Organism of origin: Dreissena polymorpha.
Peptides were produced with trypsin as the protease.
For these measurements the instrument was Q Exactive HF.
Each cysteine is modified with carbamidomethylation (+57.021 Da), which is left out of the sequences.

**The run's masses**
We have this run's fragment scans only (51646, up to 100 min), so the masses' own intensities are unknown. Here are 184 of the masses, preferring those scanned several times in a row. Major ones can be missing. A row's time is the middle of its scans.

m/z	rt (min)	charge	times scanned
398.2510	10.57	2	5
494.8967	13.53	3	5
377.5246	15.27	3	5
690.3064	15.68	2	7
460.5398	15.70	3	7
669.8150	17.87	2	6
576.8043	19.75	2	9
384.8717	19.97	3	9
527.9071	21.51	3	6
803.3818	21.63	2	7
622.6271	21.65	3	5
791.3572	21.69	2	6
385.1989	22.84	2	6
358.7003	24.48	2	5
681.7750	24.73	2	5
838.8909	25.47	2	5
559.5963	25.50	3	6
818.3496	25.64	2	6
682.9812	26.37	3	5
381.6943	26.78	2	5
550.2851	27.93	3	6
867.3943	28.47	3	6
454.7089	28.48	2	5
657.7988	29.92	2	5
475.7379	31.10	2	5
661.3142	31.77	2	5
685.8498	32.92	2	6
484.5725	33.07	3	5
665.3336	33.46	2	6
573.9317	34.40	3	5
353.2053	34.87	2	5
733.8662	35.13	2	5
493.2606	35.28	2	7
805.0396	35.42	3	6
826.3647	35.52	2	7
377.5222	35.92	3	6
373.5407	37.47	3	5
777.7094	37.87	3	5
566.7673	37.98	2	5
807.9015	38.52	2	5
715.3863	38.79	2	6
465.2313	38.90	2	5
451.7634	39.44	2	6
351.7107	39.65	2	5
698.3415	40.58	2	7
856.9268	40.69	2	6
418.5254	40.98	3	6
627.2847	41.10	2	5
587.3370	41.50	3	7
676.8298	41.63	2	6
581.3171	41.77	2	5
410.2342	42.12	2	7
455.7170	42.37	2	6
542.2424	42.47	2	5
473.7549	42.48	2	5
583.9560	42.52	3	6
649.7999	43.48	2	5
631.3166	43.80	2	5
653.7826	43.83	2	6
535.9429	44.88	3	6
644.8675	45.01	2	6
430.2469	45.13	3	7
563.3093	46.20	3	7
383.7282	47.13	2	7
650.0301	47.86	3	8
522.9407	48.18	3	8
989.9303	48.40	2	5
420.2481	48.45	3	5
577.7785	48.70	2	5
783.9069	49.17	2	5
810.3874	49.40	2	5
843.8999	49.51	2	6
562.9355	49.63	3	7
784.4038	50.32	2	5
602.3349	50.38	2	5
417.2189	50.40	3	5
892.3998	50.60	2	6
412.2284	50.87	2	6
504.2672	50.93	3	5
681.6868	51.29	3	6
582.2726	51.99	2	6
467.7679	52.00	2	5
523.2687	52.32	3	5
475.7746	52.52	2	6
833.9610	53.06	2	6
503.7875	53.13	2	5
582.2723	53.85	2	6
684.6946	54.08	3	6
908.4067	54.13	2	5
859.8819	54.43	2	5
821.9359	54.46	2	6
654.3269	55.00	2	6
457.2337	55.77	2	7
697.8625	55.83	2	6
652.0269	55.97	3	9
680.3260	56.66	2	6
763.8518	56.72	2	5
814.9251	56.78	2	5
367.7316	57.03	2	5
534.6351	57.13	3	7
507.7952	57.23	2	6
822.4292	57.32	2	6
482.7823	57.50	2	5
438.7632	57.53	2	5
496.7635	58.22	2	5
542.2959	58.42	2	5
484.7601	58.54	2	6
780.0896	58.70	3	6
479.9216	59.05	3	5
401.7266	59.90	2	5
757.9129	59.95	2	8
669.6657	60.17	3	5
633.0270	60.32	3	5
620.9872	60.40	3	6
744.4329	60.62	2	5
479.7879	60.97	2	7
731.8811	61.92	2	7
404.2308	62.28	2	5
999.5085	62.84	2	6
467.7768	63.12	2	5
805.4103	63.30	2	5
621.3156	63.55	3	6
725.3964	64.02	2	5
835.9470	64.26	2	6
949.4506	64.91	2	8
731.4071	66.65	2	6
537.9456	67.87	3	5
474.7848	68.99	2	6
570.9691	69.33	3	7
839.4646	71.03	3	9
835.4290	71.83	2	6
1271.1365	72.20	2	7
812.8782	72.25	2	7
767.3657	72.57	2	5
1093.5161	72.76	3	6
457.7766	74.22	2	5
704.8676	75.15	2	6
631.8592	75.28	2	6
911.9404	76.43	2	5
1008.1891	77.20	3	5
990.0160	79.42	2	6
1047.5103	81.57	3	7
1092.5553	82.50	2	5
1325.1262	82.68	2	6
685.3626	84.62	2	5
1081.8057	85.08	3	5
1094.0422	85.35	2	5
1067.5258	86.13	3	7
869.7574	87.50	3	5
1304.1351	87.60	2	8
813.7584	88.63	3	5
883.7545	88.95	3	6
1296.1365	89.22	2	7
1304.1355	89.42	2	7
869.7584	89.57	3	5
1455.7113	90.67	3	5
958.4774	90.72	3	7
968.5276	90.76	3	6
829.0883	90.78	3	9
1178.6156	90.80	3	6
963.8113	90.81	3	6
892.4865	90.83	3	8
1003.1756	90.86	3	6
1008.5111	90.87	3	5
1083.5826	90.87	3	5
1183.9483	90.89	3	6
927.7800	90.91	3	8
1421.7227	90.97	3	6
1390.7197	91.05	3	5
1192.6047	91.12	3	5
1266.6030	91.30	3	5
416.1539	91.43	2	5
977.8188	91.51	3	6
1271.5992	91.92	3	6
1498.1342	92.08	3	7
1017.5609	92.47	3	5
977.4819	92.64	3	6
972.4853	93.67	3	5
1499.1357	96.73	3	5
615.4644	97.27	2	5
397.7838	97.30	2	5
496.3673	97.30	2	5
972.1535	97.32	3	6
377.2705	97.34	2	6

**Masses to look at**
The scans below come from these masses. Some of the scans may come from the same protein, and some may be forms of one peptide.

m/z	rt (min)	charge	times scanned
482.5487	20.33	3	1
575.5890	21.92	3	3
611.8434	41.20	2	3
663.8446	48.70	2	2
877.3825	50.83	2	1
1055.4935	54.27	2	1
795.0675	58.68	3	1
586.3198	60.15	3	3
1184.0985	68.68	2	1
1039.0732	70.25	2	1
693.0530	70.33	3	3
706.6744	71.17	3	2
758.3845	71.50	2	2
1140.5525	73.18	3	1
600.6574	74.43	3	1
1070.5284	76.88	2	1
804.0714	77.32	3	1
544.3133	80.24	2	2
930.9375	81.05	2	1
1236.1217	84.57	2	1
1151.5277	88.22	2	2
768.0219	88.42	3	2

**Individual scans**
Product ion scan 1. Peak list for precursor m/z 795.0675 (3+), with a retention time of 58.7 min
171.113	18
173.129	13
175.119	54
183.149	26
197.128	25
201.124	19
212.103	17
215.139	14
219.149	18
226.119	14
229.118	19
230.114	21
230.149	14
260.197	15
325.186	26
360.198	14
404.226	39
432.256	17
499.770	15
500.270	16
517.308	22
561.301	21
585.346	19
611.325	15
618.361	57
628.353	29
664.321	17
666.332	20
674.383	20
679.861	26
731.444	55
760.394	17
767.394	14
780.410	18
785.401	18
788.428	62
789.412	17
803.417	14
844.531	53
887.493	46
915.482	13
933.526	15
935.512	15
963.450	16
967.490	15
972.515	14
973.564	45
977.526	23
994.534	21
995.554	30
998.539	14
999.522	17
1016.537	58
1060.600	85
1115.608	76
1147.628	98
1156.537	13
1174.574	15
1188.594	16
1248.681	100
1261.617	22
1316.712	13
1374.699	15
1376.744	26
Ions assigned: y1 (175.119), b2 (230.149), y4 (432.256), y9-H2O(2+) (499.770), y9-H2O(2+) 13C (500.270), y5 (561.301), y6 (674.383), y14(2+) (760.394), y7 (788.428), y8 (887.493), y9 (1016.537), y10 (1115.608)
Hits: {"TKSPSYEAGM[+15.9949]SIVEVNLETGVR": 0.99}
Protein: NTR domain-containing protein (DPMN_172131, A0A9D4E2J1)

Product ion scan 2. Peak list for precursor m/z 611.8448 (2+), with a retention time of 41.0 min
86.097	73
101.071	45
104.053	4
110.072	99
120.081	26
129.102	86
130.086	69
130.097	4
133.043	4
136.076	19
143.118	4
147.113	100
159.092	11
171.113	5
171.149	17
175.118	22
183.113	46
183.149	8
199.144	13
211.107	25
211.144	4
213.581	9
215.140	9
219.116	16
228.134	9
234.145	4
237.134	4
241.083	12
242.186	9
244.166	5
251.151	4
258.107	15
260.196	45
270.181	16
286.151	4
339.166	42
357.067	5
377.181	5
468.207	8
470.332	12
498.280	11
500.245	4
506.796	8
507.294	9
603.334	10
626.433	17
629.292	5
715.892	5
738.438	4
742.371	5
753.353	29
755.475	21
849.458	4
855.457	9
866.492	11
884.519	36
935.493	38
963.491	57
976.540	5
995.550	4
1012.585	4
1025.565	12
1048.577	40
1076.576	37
Ions assigned: immonium L/I (86.097), immonium Q (101.071), y1-H2O (129.102), y1-NH3 (130.086), y1 (147.113), a2 (183.113), int PI-CO (183.149), b2 (211.107), int PI (211.144), int VQ (228.134), y2-H2O (242.186), int QE (258.107), y2 (260.196), int ER (286.151), b3 (339.166), b6(2+) (377.181), b4 (468.207), y4 (470.332), y8-NH3(2+) (498.280), y8(2+) (506.796), y8(2+) 13C (507.294), parent-NH3(2+) (603.334), y5 (626.433), b6 (753.353), y6 (755.475), y7 (884.519), a8 (935.493), b8 (963.491), y8-NH3 (995.550), y8 (1012.585), a9 (1048.577), b9 (1076.576)
Hits: {"[-17.0265]-QVQEERPILK": 0.99}
Protein: NTR domain-containing protein (DPMN_172131, A0A9D4E2J1)

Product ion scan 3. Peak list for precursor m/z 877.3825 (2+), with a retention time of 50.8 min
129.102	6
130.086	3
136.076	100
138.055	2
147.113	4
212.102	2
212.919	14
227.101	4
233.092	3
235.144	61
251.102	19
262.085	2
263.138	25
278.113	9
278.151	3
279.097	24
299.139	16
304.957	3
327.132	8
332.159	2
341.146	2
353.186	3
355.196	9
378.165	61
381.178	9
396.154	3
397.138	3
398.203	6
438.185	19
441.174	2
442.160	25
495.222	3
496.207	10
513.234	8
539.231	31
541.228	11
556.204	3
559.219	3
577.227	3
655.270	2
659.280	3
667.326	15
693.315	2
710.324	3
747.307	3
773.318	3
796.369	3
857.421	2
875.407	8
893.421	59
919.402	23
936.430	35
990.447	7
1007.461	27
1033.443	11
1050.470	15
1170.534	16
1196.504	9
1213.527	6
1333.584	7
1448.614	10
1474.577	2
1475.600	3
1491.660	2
Ions assigned: nothing assigned
Hits: no peptide assigned

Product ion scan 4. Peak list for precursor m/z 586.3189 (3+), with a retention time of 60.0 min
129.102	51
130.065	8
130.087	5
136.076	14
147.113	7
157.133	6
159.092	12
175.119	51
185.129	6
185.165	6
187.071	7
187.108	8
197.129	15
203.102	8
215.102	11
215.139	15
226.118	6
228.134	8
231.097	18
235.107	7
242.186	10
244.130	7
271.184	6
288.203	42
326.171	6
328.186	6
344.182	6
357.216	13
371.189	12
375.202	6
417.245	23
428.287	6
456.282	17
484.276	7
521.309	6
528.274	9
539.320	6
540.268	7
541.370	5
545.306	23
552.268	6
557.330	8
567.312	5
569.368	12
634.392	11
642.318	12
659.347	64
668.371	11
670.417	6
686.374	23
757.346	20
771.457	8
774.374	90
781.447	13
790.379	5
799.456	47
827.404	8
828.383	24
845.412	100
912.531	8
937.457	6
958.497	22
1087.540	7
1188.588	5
Ions assigned: int IA-CO (157.133), y1 (175.119), int IA (185.129), int AD (187.071), int DV-CO (187.108), int IT-H2O (197.129), int TE-CO (203.102), int DV (215.102), int IT (215.139), int TE (231.097), b2 (242.186), int KD (244.130), y2 (288.203), int ITE-H2O (326.171), int DVI (328.186), int ITE (344.182), b3 (357.216), y3 (417.245), a4 (428.287), b4 (456.282), y4-NH3 (528.274), a5 (541.370), y4 (545.306), b5 (569.368), y5-NH3 (642.318), y5 (659.347), b6 (670.417), y6-NH3 (757.346), a7 (771.457), y6 (774.374), b7-H2O (781.447), b7 (799.456), y7-H2O (827.404), y7-NH3 (828.383), y7 (845.412), y8 (958.497), y9 (1087.540), y10 (1188.588)
Hits: {"IKDVITEIADNQEIR": 0.98}
Protein: NTR domain-containing protein (DPMN_172131, A0A9D4E2J1)

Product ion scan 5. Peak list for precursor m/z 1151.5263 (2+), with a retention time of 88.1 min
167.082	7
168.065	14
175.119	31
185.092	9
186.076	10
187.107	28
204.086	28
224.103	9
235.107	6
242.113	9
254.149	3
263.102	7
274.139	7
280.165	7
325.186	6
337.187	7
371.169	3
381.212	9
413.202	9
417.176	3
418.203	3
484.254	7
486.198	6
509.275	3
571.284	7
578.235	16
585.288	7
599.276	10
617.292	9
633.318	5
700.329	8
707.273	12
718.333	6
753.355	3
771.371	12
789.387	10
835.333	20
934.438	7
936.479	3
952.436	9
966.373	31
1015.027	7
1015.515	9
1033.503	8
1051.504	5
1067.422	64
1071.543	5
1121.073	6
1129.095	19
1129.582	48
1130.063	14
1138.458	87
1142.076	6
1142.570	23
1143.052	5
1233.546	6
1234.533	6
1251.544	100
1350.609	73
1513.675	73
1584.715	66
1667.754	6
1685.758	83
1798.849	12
Ions assigned: int PS-H2O (167.082), y1 (175.119), int PS (185.092), int GPS-H2O (224.103), a2 (235.107), int GPS (242.113), b2 (263.102), b4 (417.176), y3 (418.203), b5-H2O (486.198), y4 (578.235), b6-H2O (599.276), b6 (617.292), int PSLTAY (633.318), b7-H2O (700.329), y5 (707.273), b7 (718.333), b8-H2O (771.371), y6 (835.333), b9 (952.436), y7 (966.373), b10-H2O (1033.503), b10 (1051.504), y8 (1067.422), y9 (1138.458), y10 (1251.544), y11 (1350.609), y12 (1513.675), y13 (1584.715), y14-H2O (1667.754), y14 (1685.758), y15 (1798.849)
Hits: {"DFGPSLTAYVLATMQECQDR": 0.99}
Protein: NTR domain-containing protein (DPMN_172131, A0A9D4E2J1)

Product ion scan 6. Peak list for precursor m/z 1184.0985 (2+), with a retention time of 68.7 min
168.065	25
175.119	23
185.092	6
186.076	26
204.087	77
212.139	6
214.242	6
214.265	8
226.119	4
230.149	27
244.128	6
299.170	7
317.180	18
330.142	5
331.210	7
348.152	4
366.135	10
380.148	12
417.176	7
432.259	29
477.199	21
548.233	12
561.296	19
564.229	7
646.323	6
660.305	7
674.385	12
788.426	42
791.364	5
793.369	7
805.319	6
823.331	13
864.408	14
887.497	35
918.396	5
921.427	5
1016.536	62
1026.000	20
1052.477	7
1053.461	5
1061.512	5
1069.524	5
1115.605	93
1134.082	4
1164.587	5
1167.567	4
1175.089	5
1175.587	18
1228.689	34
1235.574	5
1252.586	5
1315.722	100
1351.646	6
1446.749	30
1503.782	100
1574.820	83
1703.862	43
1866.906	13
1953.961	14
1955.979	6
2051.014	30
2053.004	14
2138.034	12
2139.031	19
Relative to scan 1, the neutral mass is about 16.00 Da lighter. Recurring here: scan 1's y1, y4, y5, y6, y7, y8, y9 and y10.
Ions assigned: y1 (175.119), int SP (185.092), b2-H2O (212.139), b2 (230.149), b3-H2O (299.170), b3 (317.180), y3 (331.210), y4 (432.259), int PSYE (477.199), int PSYEA (548.233), y5 (561.296), b6-H2O (646.323), y6 (674.385), y7 (788.426), b7 (793.369), b8 (864.408), y8 (887.497), b9 (921.427), y9 (1016.536), y19(2+) (1026.000), b10 (1052.477), y20(2+) (1069.524), y10 (1115.605), parent-H2O(2+) (1175.089), parent-NH3(2+) (1175.587), y11 (1228.689), b12-NH3 (1235.574), b12 (1252.586), y12 (1315.722), b13 (1351.646), y13 (1446.749), y14 (1503.782), y15 (1574.820), y16 (1703.862), y17 (1866.906), y18 (1953.961), y19 (2051.014), y20 (2138.034), y20 13C (2139.031)
Hits: {"TKSPSYEAGMSIVEVNLETGVR": 0.99}
Protein: NTR domain-containing protein (DPMN_172131, A0A9D4E2J1)

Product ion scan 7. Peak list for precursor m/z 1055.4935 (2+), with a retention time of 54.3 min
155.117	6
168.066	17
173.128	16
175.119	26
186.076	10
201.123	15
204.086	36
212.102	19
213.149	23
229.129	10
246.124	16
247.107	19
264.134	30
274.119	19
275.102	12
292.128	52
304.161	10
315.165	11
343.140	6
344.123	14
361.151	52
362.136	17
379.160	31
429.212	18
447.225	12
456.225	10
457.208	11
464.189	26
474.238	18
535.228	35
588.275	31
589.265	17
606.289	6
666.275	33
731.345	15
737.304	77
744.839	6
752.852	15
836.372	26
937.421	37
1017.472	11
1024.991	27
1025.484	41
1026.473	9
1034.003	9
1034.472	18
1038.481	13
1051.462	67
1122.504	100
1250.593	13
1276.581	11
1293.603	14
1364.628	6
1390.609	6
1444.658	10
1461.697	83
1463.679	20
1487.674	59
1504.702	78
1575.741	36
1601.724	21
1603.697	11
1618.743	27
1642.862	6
Ions assigned: int SI-CO (173.128), y1 (175.119), int SI (201.123), int NP (212.102), a2 (264.134), b2-H2O (274.119), b2-NH3 (275.102), b2 (292.128), y2 (304.161), int SIN (315.165), b3-H2O (361.151), b3-NH3 (362.136), b3 (379.160), y3 (464.189), b4-H2O (474.238), y4 (535.228), b5-H2O (588.275), b5-NH3 (589.265), b5 (606.289), y5 (666.275), y6 (737.304), y13(2+) (752.852), y7 (836.372), y8 (937.421), y9 (1051.462), y10 (1122.504), y11-NH3 (1276.581), y11 (1293.603), y12-NH3 (1390.609), y13-NH3 (1487.674), y13 (1504.702), b14 (1575.741), y14-NH3 (1601.724), y14 (1618.743)
Hits: {"QYSINPNK[+43.0058]ANTVAMACER": 0.90}
Protein: NTR domain-containing protein (DPMN_172131, A0A9D4E2J1)

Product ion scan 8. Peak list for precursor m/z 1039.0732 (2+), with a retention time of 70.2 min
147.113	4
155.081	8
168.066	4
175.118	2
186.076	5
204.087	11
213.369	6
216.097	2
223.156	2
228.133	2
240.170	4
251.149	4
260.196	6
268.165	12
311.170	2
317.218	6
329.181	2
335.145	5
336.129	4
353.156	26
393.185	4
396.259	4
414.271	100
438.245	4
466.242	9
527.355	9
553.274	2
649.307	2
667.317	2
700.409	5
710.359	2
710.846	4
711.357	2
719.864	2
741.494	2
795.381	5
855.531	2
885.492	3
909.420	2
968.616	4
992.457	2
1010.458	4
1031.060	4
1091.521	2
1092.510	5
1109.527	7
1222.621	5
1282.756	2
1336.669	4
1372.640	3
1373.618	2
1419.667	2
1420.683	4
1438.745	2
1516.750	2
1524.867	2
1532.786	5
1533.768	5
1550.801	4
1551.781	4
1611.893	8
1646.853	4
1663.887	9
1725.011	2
Ions assigned: y1 (147.113), int PG (155.081), b2 (216.097), int HL-CO (223.156), int LN (228.133), int HL (251.149), y2 (260.196), int IPG (268.165), int LNT-H2O (311.170), y3 (317.218), int LNT (329.181), b3-H2O (335.145), b3-NH3 (336.129), b3 (353.156), y4-H2O (396.259), y4 (414.271), a4 (438.245), b4 (466.242), y5 (527.355), b5 (553.274), b6-H2O (649.307), b6 (667.317), b13-H2O(2+) (710.359), b13-NH3(2+) (710.846), y7 (741.494), b7 (795.381), y8 (855.531), b8 (909.420), y9 (968.616), b9-H2O (992.457), b9 (1010.458), b10-H2O (1091.521), b10-NH3 (1092.510), b10 (1109.527), b11 (1222.621), y12 (1282.756), b12 (1336.669), b13-NH3 (1420.683), y14 (1524.867), b14-H2O (1532.786), b14-NH3 (1533.768), b14 (1550.801), y15 (1611.893), b15-NH3 (1646.853), b15 (1663.887), y16 (1725.011)
Hits: {"TNHLSNQNTVLNTLIPGLK": 0.99}
Protein: NTR domain-containing protein (DPMN_172131, A0A9D4E2J1)

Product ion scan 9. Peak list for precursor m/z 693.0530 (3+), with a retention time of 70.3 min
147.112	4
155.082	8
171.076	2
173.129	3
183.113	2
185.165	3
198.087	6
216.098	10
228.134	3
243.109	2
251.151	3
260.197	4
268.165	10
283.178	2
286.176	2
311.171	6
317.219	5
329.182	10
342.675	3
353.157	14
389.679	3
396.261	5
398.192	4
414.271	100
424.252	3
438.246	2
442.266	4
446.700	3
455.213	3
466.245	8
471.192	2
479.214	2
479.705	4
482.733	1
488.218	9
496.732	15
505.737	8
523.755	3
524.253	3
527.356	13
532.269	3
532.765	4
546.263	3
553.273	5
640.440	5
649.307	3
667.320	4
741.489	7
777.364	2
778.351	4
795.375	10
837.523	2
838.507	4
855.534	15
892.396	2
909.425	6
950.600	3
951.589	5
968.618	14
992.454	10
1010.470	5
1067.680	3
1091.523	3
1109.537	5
The same neutral mass as scan 8, at another charge and at about the same time. The peaks in common include scan 8's y1, y2, y3, y4, y5, y7, y8 and y9.
Ions assigned: y1 (147.112), int PG (155.082), b2-H2O (198.087), b2 (216.098), int LN (228.134), int NQ (243.109), int HL (251.151), y2 (260.197), int IPG (268.165), int LNT-H2O (311.171), y3 (317.219), int LNT (329.182), b3 (353.157), b7-NH3(2+) (389.679), y4-H2O (396.261), b7(2+) (398.192), y4 (414.271), a4 (438.246), int LNTL (442.266), b8-NH3(2+) (446.700), b8(2+) (455.213), b4 (466.245), b9-H2O(2+) (496.732), b9(2+) (505.737), y5 (527.356), b10-H2O(2+) (546.263), b5 (553.273), y6 (640.440), b6-H2O (649.307), b6 (667.320), y7 (741.489), b7-H2O (777.364), b7-NH3 (778.351), b7 (795.375), y8-H2O (837.523), y8-NH3 (838.507), y8 (855.534), b8-NH3 (892.396), b8 (909.425), y9-H2O (950.600), y9-NH3 (951.589), y9 (968.618), b9-H2O (992.454), b9 (1010.470), y10 (1067.680), b10-H2O (1091.523), b10 (1109.537)
Hits: {"TNHLSNQNTVLNTLIPGLK": 0.99}
Protein: NTR domain-containing protein (DPMN_172131, A0A9D4E2J1)

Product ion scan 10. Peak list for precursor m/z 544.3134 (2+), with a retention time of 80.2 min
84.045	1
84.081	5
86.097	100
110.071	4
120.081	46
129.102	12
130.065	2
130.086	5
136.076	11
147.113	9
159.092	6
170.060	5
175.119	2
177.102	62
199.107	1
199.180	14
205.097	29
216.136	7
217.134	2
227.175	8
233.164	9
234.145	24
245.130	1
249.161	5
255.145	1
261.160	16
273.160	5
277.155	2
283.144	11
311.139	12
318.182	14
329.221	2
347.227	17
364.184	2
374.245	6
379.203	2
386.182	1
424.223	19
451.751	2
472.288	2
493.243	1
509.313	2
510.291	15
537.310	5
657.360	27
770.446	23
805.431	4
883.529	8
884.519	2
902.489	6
Ions assigned: immonium K-NH3 (84.081), immonium L/I (86.097), immonium F (120.081), y1-H2O (129.102), y1-NH3 (130.086), immonium Y (136.076), y1 (147.113), a2 (177.102), int II-CO (199.180), b2 (205.097), y2-H2O (216.136), int II (227.175), int FI-CO (233.164), y2 (234.145), int YL-CO (249.161), int FI (261.160), int YL (277.155), int FY-CO (283.144), int FY (311.139), b3 (318.182), y3-H2O (329.221), y3 (347.227), int YLS (364.184), int FII (374.245), int IFY (424.223), y4 (510.291), int IIFY (537.310), y5 (657.360), y6 (770.446), y7 (883.529)
Hits: {"GFIIFYLSK": 0.99}
Protein: NTR domain-containing protein (DPMN_172131, A0A9D4E2J1)

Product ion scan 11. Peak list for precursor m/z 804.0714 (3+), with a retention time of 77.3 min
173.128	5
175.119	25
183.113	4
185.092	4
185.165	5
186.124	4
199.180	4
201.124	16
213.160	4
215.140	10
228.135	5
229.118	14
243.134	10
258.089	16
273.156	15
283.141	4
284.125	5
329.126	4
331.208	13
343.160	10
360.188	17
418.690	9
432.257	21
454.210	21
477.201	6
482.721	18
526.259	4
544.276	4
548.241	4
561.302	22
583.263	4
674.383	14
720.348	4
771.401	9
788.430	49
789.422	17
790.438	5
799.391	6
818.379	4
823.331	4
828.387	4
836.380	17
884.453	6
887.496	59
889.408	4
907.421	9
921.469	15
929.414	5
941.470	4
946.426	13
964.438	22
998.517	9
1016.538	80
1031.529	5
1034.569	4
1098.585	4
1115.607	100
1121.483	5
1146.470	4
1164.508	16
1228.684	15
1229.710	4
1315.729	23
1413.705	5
Ions assigned: int SI-CO (173.128), y1 (175.119), int SI-H2O (183.113), int SP (185.092), int IV-CO (185.165), int SI (201.124), int IV (213.160), int LE-CO (215.140), int NL (228.135), int VE (229.118), int LE (243.134), b2 (273.156), y3 (331.208), b3-NH3 (343.160), b3 (360.188), b7(2+) (418.690), y4 (432.257), b8(2+) (454.210), int PSYE (477.201), b9(2+) (482.721), b5-H2O (526.259), b5 (544.276), b10(2+) (548.241), y5 (561.302), y6 (674.383), y7-NH3 (771.401), y7 (788.430), b7-H2O (818.379), b7 (836.380), y8 (887.496), b8-H2O (889.408), b8 (907.421), b9-H2O (946.426), b9 (964.438), y9-H2O (998.517), y9 (1016.538), y10-NH3 (1098.585), y10 (1115.607), b11-H2O (1164.508), y11 (1228.684), y12 (1315.729)
Hits: {"[+43.0058]-TKSPSYEAGMSIVEVNLETGVR": 0.45, "TK[+43.0058]SPSYEAGMSIVEVNLETGVR": 0.45}
Protein: NTR domain-containing protein (DPMN_172131, A0A9D4E2J1)

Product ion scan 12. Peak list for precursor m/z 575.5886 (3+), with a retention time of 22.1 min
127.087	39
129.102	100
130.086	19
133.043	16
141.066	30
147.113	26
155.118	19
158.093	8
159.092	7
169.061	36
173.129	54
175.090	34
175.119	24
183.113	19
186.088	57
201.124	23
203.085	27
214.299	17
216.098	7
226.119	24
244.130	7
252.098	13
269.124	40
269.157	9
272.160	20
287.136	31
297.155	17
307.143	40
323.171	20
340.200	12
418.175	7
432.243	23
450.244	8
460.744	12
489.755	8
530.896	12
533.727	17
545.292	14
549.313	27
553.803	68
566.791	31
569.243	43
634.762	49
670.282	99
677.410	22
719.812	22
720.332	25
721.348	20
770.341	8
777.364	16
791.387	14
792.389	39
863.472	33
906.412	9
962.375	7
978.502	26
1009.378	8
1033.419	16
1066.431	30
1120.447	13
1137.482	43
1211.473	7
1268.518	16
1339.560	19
Ions assigned: y1-H2O (129.102), y1-NH3 (130.086), immonium C(cam) (133.043), y1 (147.113), a2 (158.093), b2-NH3 (169.061), int TV-CO (173.129), int AM-CO (175.090), int TV-H2O (183.113), b2 (186.088), int TV (201.124), int AM (203.085), int NT (216.098), b3-H2O (269.124), int TVA (272.160), b3 (287.136), y2 (307.143), y3-NH3 (418.175), y8(2+) (533.727), y9(2+) (569.243), y10(2+) (634.762), y11(2+) (670.282), y12(2+) (719.812), y13(2+) (770.341), y6 (777.364), y7 (906.412), y8 (1066.431), y9-NH3 (1120.447), y9 (1137.482), y10 (1268.518), y11 (1339.560)
Hits: {"ANTVAMACERGEQCK": 0.99}
Protein: NTR domain-containing protein (DPMN_172131, A0A9D4E2J1)

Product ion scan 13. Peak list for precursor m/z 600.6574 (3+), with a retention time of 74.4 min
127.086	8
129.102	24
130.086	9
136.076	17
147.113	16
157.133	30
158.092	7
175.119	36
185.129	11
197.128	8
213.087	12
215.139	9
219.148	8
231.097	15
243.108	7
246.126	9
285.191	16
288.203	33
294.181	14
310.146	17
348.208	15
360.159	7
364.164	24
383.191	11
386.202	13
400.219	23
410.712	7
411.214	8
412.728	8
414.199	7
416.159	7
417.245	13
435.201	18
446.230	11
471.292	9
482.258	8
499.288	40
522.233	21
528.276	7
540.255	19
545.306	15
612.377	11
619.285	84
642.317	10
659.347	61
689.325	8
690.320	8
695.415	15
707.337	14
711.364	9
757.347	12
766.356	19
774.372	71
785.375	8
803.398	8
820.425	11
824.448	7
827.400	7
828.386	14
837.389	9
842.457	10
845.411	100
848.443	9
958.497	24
Against scan 4, this peptide measures about 43.02 Da heavier. Shared peaks include scan 4's y1, y2, y3, y4, y5, y6, y7 and y8. Moved by the same mass: scan 4's b4 to 499.288, b5 to 612.377, b7 to 842.457.
Ions assigned: int IA-CO (157.133), y1-NH3 (158.092), y1 (175.119), int IA (185.129), int IT-H2O (197.128), int TE-H2O (213.087), int IT (215.139), int TE (231.097), int NQ (243.108), b2 (285.191), y2 (288.203), b6-H2O(2+) (348.208), b3-NH3 (383.191), int K[+43.0058]DV (386.202), b3 (400.219), b7-H2O(2+) (412.728), y7-H2O(2+) (414.199), y3 (417.245), a4 (471.292), b4-NH3 (482.258), b4 (499.288), y4-NH3 (528.276), y4 (545.306), b5 (612.377), y5-NH3 (642.317), y5 (659.347), b6-H2O (695.415), y6-NH3 (757.347), y6 (774.372), b7-H2O (824.448), y7-H2O (827.400), y7-NH3 (828.386), b7 (842.457), y7 (845.411), y8 (958.497)
Hits: {"IK[+43.0058]DVITEIADNQEIR": 0.65, "[+43.0058]-IKDVITEIADNQEIR": 0.25}
Protein: NTR domain-containing protein (DPMN_172131, A0A9D4E2J1)

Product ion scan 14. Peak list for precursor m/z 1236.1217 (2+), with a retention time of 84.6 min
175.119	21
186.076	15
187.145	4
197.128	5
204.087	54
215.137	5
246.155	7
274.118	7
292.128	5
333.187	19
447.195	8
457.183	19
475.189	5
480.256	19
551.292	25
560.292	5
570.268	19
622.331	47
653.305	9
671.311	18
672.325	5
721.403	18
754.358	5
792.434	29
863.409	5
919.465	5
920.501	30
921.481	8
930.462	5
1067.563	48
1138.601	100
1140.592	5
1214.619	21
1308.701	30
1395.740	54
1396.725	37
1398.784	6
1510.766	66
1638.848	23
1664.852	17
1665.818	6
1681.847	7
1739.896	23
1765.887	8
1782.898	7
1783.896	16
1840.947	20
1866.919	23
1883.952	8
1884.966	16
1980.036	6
Ions assigned: y1 (175.119), int LT-CO (187.145), int LT-H2O (197.128), int LT (215.137), y2 (246.155), int SW (274.118), y3 (333.187), a5 (447.195), b5-H2O (457.183), b5 (475.189), y4 (480.256), y5 (551.292), b6-H2O (570.268), y6 (622.331), b7-H2O (671.311), y7 (721.403), y8 (792.434), y9 (920.501), y10 (1067.563), y11 (1138.601), y13 (1308.701), y14 (1395.740), y15 (1510.766), y16-NH3 (1664.852), y16 (1681.847), y17-NH3 (1765.887), y17 (1782.898), y18-NH3 (1866.919), y18 (1883.952), y18 13C (1884.966), y19-NH3 (1980.036)
Hits: {"GSGSWLTTK[+43.0058]DSAVAFQAVAAFSAR": 0.90}
Protein: NTR domain-containing protein (DPMN_172131, A0A9D4E2J1)

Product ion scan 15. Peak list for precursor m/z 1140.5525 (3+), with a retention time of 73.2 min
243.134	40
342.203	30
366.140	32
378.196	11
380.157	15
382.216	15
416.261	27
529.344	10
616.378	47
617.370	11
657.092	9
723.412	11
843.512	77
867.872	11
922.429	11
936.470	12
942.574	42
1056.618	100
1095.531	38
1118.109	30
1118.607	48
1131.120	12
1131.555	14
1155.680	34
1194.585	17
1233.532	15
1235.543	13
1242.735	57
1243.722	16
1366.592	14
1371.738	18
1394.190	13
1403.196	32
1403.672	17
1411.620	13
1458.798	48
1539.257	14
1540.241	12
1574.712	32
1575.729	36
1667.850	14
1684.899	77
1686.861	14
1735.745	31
Ions assigned: b3 (342.203), y3 (416.261), y4 (529.344), y5 (616.378), b6 (723.412), y7 (843.512), b14(2+) (867.872), y8 (942.574), y9 (1056.618), b9 (1095.531), y10 (1155.680), b10 (1194.585), y11 (1242.735), y12 (1371.738), b12 (1411.620), y13 (1458.798), b13 (1574.712), y15-NH3 (1667.850), y15 (1684.899)
Hits: {"LIDPQRPCDVCGYCPESESVNVNISLLQR isolated at M+1": 0.99}
Protein: NTR domain-containing protein (DPMN_172131, A0A9D4E2J1)

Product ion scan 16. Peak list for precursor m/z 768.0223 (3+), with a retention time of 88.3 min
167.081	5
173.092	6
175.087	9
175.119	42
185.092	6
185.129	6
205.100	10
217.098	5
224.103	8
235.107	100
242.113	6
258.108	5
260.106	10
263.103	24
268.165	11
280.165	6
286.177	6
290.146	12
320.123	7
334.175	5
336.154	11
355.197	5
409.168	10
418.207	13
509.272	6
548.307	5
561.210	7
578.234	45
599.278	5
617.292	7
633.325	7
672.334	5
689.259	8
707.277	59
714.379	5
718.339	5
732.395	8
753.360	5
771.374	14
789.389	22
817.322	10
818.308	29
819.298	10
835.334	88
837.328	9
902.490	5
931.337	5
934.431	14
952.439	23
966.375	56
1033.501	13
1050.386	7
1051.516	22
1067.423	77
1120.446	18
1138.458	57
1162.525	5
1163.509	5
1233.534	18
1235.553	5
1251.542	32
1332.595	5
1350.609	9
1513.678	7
Same neutral mass as scan 5, in a different charge state and at about the same time. The peaks in common include that scan's y5, y6, y7, y8, y9, y10, y11 and y12.
Ions assigned: int PS-H2O (167.081), int TA (173.092), y1 (175.119), int PS (185.092), int LA (185.129), int GPS-H2O (224.103), a2 (235.107), int GPS (242.113), int QE (258.108), int MQ (260.106), b2 (263.103), int LTA-H2O (268.165), int LTA (286.177), y2 (290.146), b3 (320.123), int AYV (334.175), int TAY (336.154), int GPSL (355.197), y6-H2O(2+) (409.168), y3 (418.207), y4-NH3 (561.210), y4 (578.234), b6-H2O (599.278), b6 (617.292), int PSLTAY (633.325), y5-H2O (689.259), y5 (707.277), b7 (718.339), y6-H2O (817.322), y6-NH3 (818.308), y6 (835.334), b9-H2O (934.431), b9 (952.439), y7 (966.375), b10-H2O (1033.501), b10 (1051.516), y8 (1067.423), y9-H2O (1120.446), y9 (1138.458), y10-H2O (1233.534), y10 (1251.542), y11-H2O (1332.595), y11 (1350.609), y12 (1513.678)
Hits: {"DFGPSLTAYVLATMQECQDR": 0.99}
Protein: NTR domain-containing protein (DPMN_172131, A0A9D4E2J1)

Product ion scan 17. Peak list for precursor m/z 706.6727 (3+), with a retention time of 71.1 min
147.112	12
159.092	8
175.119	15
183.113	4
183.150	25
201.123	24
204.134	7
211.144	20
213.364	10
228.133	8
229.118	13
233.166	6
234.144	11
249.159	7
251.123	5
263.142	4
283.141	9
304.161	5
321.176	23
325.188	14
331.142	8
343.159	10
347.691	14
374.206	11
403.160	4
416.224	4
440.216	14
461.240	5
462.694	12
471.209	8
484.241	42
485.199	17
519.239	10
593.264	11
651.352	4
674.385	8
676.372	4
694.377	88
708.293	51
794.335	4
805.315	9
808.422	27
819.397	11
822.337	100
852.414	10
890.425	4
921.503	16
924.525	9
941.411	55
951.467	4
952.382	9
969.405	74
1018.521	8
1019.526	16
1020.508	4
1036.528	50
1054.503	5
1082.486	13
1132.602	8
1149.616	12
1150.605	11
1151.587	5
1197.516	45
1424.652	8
Ions assigned: y1 (147.112), int PI-CO (183.150), int ID-CO (201.123), int PI (211.144), int LN (228.133), int ID (229.118), y2 (234.144), y3 (321.176), int LNP (325.188), int DLN (343.159), y6(2+) (347.691), int PIY (374.206), b7-NH3(2+) (403.160), int DLNP (440.216), int PIYS (461.240), y4 (484.241), b8(2+) (485.199), b5 (593.264), y6-H2O (676.372), y6 (694.377), b6 (708.293), b7-NH3 (805.315), y7 (808.422), b7 (822.337), b15-H2O(2+) (890.425), y8 (921.503), a8 (941.411), b8-NH3 (952.382), b8 (969.405), y9-H2O (1018.521), y9 (1036.528), b9 (1082.486), y10 (1149.616), b10 (1197.516), b12 (1424.652)
Hits: {"TRDGYDNFIDLNPIYSSK": 0.90}
Protein: NTR domain-containing protein (DPMN_172131, A0A9D4E2J1)

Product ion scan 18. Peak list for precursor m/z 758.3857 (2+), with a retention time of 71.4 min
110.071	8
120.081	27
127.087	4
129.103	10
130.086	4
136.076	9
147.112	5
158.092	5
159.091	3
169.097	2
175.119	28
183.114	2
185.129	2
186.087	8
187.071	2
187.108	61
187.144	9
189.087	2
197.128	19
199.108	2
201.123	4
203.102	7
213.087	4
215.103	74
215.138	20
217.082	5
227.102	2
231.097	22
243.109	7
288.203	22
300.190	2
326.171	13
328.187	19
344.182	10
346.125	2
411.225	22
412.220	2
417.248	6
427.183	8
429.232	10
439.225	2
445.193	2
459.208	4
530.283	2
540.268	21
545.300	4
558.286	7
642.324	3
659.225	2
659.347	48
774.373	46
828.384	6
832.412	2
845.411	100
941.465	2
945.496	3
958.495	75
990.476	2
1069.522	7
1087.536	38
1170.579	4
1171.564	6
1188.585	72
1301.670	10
Against scan 4, this peptide measures about 241.18 Da lighter. The peaks in common include scan 4's y3, y4, y5, y6, y7, y8, y9 and y10. Shifted by that mass: scan 4's b4 to 215.103 (b2 here), b5 to 328.187 (b3 here), b6 to 429.232 (b4 here).
Ions assigned: y1-NH3 (158.092), y1 (175.119), int IA (185.129), int AD (187.071), a2 (187.108), int IT-CO (187.144), int IT-H2O (197.128), int TE-CO (203.102), int TE-H2O (213.087), b2 (215.103), int IT (215.138), int TE (231.097), int NQ (243.109), y2 (288.203), a3 (300.190), int ITE-H2O (326.171), b3 (328.187), int ITE (344.182), b4-H2O (411.225), y3 (417.248), b4 (429.232), b5-H2O (540.268), y4 (545.300), y5-NH3 (642.324), y5 (659.347), y6 (774.373), y7-NH3 (828.384), y7 (845.411), y8-NH3 (941.465), y8 (958.495), y9-H2O (1069.522), y9 (1087.536), y10-H2O (1170.579), y10-NH3 (1171.564), y10 (1188.585), y11 (1301.670)
Hits: {"DVITEIADNQEIR": 0.99}
Protein: NTR domain-containing protein (DPMN_172131, A0A9D4E2J1)

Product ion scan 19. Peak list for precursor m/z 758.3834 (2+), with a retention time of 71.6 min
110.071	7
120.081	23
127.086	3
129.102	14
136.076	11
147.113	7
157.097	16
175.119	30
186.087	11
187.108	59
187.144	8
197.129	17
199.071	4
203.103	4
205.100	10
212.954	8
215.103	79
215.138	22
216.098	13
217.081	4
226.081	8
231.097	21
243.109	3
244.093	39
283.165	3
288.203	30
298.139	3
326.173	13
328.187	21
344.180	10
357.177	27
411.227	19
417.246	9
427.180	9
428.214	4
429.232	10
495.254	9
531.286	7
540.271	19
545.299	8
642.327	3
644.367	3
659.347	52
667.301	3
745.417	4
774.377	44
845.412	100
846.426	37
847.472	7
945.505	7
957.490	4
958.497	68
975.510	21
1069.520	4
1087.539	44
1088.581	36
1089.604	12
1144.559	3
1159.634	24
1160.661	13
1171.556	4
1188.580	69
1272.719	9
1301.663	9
Same precursor as scan 18 and at about the same time. Shared peaks include that scan's y4, y5, y6, y7, y8, y9, y10 and y11.
Ions assigned: y1 (175.119), a2 (187.108), int IT-CO (187.144), int IT-H2O (197.129), int TE-CO (203.103), b2 (215.103), int IT (215.138), int TE (231.097), int NQ (243.109), y2 (288.203), int ITE-H2O (326.173), b3 (328.187), int ITE (344.180), b4-H2O (411.227), y3 (417.246), b4 (429.232), b5-H2O (540.271), y4 (545.299), y5-NH3 (642.327), y5 (659.347), y6 (774.377), y7 (845.412), y8 (958.497), y9-H2O (1069.520), y9 (1087.539), y10-NH3 (1171.556), y10 (1188.580), y11 (1301.663)
Hits: {"DVITEIADNQEIR": 0.99}
Protein: NTR domain-containing protein (DPMN_172131, A0A9D4E2J1)
Probably co-isolated: NELALETTLNEIR [z=2] - b2 (244.093), b3 (357.177), b4 (428.214), y4 (531.286), y6 (745.417), y8 (975.510), y10 (1159.634), y11 (1272.719)

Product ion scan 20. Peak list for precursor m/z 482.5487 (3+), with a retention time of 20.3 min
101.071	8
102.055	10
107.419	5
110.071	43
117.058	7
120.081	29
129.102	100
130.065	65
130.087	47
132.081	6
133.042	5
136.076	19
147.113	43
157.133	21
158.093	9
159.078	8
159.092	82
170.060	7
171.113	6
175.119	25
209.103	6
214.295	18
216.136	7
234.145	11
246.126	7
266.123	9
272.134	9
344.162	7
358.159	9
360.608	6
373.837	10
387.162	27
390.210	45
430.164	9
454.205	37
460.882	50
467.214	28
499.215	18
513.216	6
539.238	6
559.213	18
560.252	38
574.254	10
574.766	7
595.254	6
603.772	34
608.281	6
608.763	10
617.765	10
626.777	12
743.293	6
Ions assigned: y1-H2O (129.102), y1-NH3 (130.087), immonium Y (136.076), y1 (147.113), immonium W (159.092), y2-H2O (216.136), y2 (234.145), b2 (272.134), b6(2+) (358.159), b3 (387.162), parent-CH4SO(3+) (460.882), b5 (559.213)
Hits: {"RDDGDRM[+15.9949]YWSK isolated at M+1": 0.90, "RDDGDRMYW[+15.9949]SK isolated at M+1": 0.05}
Protein: NTR domain-containing protein (DPMN_172131, A0A9D4E2J1)

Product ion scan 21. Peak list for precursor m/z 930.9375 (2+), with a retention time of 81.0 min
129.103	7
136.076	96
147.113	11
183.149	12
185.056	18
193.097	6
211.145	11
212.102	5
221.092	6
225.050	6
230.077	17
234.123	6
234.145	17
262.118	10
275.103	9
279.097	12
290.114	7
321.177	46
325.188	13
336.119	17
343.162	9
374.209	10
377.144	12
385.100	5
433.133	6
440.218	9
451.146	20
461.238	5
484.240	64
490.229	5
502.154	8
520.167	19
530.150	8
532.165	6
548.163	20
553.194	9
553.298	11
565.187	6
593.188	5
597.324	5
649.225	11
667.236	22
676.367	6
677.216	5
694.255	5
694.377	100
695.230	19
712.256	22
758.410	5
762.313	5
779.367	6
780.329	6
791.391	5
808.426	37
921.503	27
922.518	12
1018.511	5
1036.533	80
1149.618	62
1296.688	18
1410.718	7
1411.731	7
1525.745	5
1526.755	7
Relative to scan 17, this peptide measures about 257.14 Da lighter. Recurring here: scan 17's y2, y3, y4, y6, y7, y8, y9 and y10. Moved by the same mass: scan 17's b5 to 336.119 (b3 here), b6 to 451.146 (b4 here), b7 to 565.187 (b5 here), b8 to 712.256 (b6 here).
Ions assigned: y1-H2O (129.103), immonium Y (136.076), y1 (147.113), int PI-CO (183.149), int GY-CO (193.097), int PI (211.145), int NP (212.102), int GY (221.092), int DN (230.077), int NF-CO (234.123), y2 (234.145), int NF (262.118), int YD (279.097), y3 (321.177), int LNP (325.188), b3 (336.119), int DLN (343.162), int PIY (374.209), int DNF (377.144), b4-H2O (433.133), b4 (451.146), int PIYS (461.238), y4 (484.240), int DNFI (490.229), b5-NH3 (548.163), b5 (565.187), y5 (597.324), y6-H2O (676.367), y6 (694.377), b6-NH3 (695.230), b6 (712.256), y7-NH3 (791.391), y7 (808.426), y8 (921.503), y9-H2O (1018.511), y9 (1036.533), y10 (1149.618), y11 (1296.688), y12 (1410.718), y12 13C (1411.731), y13 (1525.745), y13 13C (1526.755)
Hits: {"DGYDNFIDLNPIYSSK": 0.99}
Protein: NTR domain-containing protein (DPMN_172131, A0A9D4E2J1)

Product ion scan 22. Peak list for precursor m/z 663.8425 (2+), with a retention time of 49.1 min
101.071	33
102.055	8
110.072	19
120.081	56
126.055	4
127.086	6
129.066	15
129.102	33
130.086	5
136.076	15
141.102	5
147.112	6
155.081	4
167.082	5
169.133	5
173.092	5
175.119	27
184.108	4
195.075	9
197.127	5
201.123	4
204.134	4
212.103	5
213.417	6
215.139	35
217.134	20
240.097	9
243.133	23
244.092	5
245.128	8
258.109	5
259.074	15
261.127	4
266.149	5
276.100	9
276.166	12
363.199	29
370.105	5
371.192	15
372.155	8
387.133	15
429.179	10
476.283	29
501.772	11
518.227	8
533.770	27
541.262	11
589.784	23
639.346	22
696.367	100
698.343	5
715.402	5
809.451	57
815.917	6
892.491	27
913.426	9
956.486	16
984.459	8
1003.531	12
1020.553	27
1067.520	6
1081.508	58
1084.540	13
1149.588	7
Ions assigned: immonium Q (101.071), immonium E (102.055), immonium Y (136.076), y1 (175.119), int LS (201.123), a2 (215.139), int EQ-H2O (240.097), b2 (243.133), int EQ (258.109), int M[+15.9949]L (261.127), int QM[+15.9949] (276.100), y2 (276.166), y3 (363.199), b3 (371.192), y4 (476.283), b4 (518.227), y9-H2O(2+) (533.770), y5 (639.346), y6 (696.367), y7 (809.451), y8-CH4SO (892.491), y8 (956.486), y9-CH4SO (1020.553), y9-NH3 (1067.520), y9 (1084.540), y10-CH4SO (1149.588)
Hits: {"IEQM[+15.9949]LGYLSTR": 0.99}
Protein: NTR domain-containing protein (DPMN_172131, A0A9D4E2J1)

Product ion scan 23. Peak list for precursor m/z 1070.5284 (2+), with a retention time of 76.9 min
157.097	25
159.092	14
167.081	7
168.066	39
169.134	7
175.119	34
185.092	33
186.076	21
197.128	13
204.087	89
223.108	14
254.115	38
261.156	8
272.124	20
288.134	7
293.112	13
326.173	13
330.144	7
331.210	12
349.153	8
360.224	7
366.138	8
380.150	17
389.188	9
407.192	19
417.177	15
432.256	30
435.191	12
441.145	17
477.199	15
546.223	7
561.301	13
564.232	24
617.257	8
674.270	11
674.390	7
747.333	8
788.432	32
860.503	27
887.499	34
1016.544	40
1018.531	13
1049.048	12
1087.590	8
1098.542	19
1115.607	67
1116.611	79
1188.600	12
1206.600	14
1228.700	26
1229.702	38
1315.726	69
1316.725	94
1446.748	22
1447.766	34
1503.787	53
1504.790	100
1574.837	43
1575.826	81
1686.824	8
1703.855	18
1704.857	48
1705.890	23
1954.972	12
Ions assigned: a2 (157.097), b2-H2O (167.081), y1 (175.119), b2 (185.092), b3-H2O (254.115), b3 (272.124), int YE (293.112), y3 (331.210), int GMSI (389.188), a4 (407.192), b4-H2O (417.177), y4 (432.256), b4 (435.191), int PSYE (477.199), b5-H2O (546.223), y5 (561.301), b5 (564.232), b6-H2O (617.257), b7-H2O (674.270), y6 (674.390), y7 (788.432), y8 (887.499), y9 (1016.544), y10 (1115.607), y10 13C (1116.611), y11 (1228.700), y11 13C (1229.702), y12 (1315.726), y12 13C (1316.725), y13 (1446.748), y14 (1503.787), y14 13C (1504.790), y15 (1574.837), y16-NH3 (1686.824), y16 (1703.855), y16 13C (1704.857)
Hits: {"SPSYEAGMSIVEVNLETGVR isolated at M+2": 0.99}
Protein: NTR domain-containing protein (DPMN_172131, A0A9D4E2J1)

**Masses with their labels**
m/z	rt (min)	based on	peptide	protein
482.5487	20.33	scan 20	RDDGDRM[+15.9949]YWSK isolated at M+1 (site uncertain)	NTR domain-containing protein (A0A9D4E2J1)
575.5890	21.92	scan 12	ANTVAMACERGEQCK	NTR domain-containing protein (A0A9D4E2J1)
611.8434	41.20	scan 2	[-17.0265]-QVQEERPILK	NTR domain-containing protein (A0A9D4E2J1)
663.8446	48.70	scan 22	IEQM[+15.9949]LGYLSTR	NTR domain-containing protein (A0A9D4E2J1)
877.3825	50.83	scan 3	unknown	-
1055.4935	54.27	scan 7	QYSINPNK[+43.0058]ANTVAMACER	NTR domain-containing protein (A0A9D4E2J1)
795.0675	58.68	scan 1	TKSPSYEAGM[+15.9949]SIVEVNLETGVR	NTR domain-containing protein (A0A9D4E2J1)
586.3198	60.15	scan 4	IKDVITEIADNQEIR	NTR domain-containing protein (A0A9D4E2J1)
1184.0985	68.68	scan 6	TKSPSYEAGMSIVEVNLETGVR	NTR domain-containing protein (A0A9D4E2J1)
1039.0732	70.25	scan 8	TNHLSNQNTVLNTLIPGLK	NTR domain-containing protein (A0A9D4E2J1)
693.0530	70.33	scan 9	TNHLSNQNTVLNTLIPGLK	NTR domain-containing protein (A0A9D4E2J1)
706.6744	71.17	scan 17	TRDGYDNFIDLNPIYSSK	NTR domain-containing protein (A0A9D4E2J1)
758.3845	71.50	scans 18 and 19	DVITEIADNQEIR	NTR domain-containing protein (A0A9D4E2J1)
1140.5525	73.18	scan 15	LIDPQRPCDVCGYCPESESVNVNISLLQR isolated at M+1	NTR domain-containing protein (A0A9D4E2J1)
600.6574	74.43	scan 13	IK[+43.0058]DVITEIADNQEIR (site uncertain)	NTR domain-containing protein (A0A9D4E2J1)
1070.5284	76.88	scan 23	SPSYEAGMSIVEVNLETGVR isolated at M+2	NTR domain-containing protein (A0A9D4E2J1)
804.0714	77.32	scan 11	[+43.0058]-TKSPSYEAGMSIVEVNLETGVR (site uncertain)	NTR domain-containing protein (A0A9D4E2J1)
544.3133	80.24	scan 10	GFIIFYLSK	NTR domain-containing protein (A0A9D4E2J1)
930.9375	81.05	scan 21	DGYDNFIDLNPIYSSK	NTR domain-containing protein (A0A9D4E2J1)
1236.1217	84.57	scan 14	GSGSWLTTK[+43.0058]DSAVAFQAVAAFSAR	NTR domain-containing protein (A0A9D4E2J1)
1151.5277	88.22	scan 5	DFGPSLTAYVLATMQECQDR	NTR domain-containing protein (A0A9D4E2J1)
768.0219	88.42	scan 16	DFGPSLTAYVLATMQECQDR	NTR domain-containing protein (A0A9D4E2J1)

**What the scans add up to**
- Scans 1, 2, 4, 5, 6, 7, 8, 9, 10, 11, 12, 13, 14, 15, 16, 17, 18, 19, 20, 21, 22 and 23: 16 peptides of NTR domain-containing protein (DPMN_172131, A0A9D4E2J1). These scans cover residues 1130-1178, 1235-1245, 1287-1310, 1332-1350, 1394-1437, 1442-1451, 1459-1480, 1507-1515 and 1558-1580 of its 1747 residues.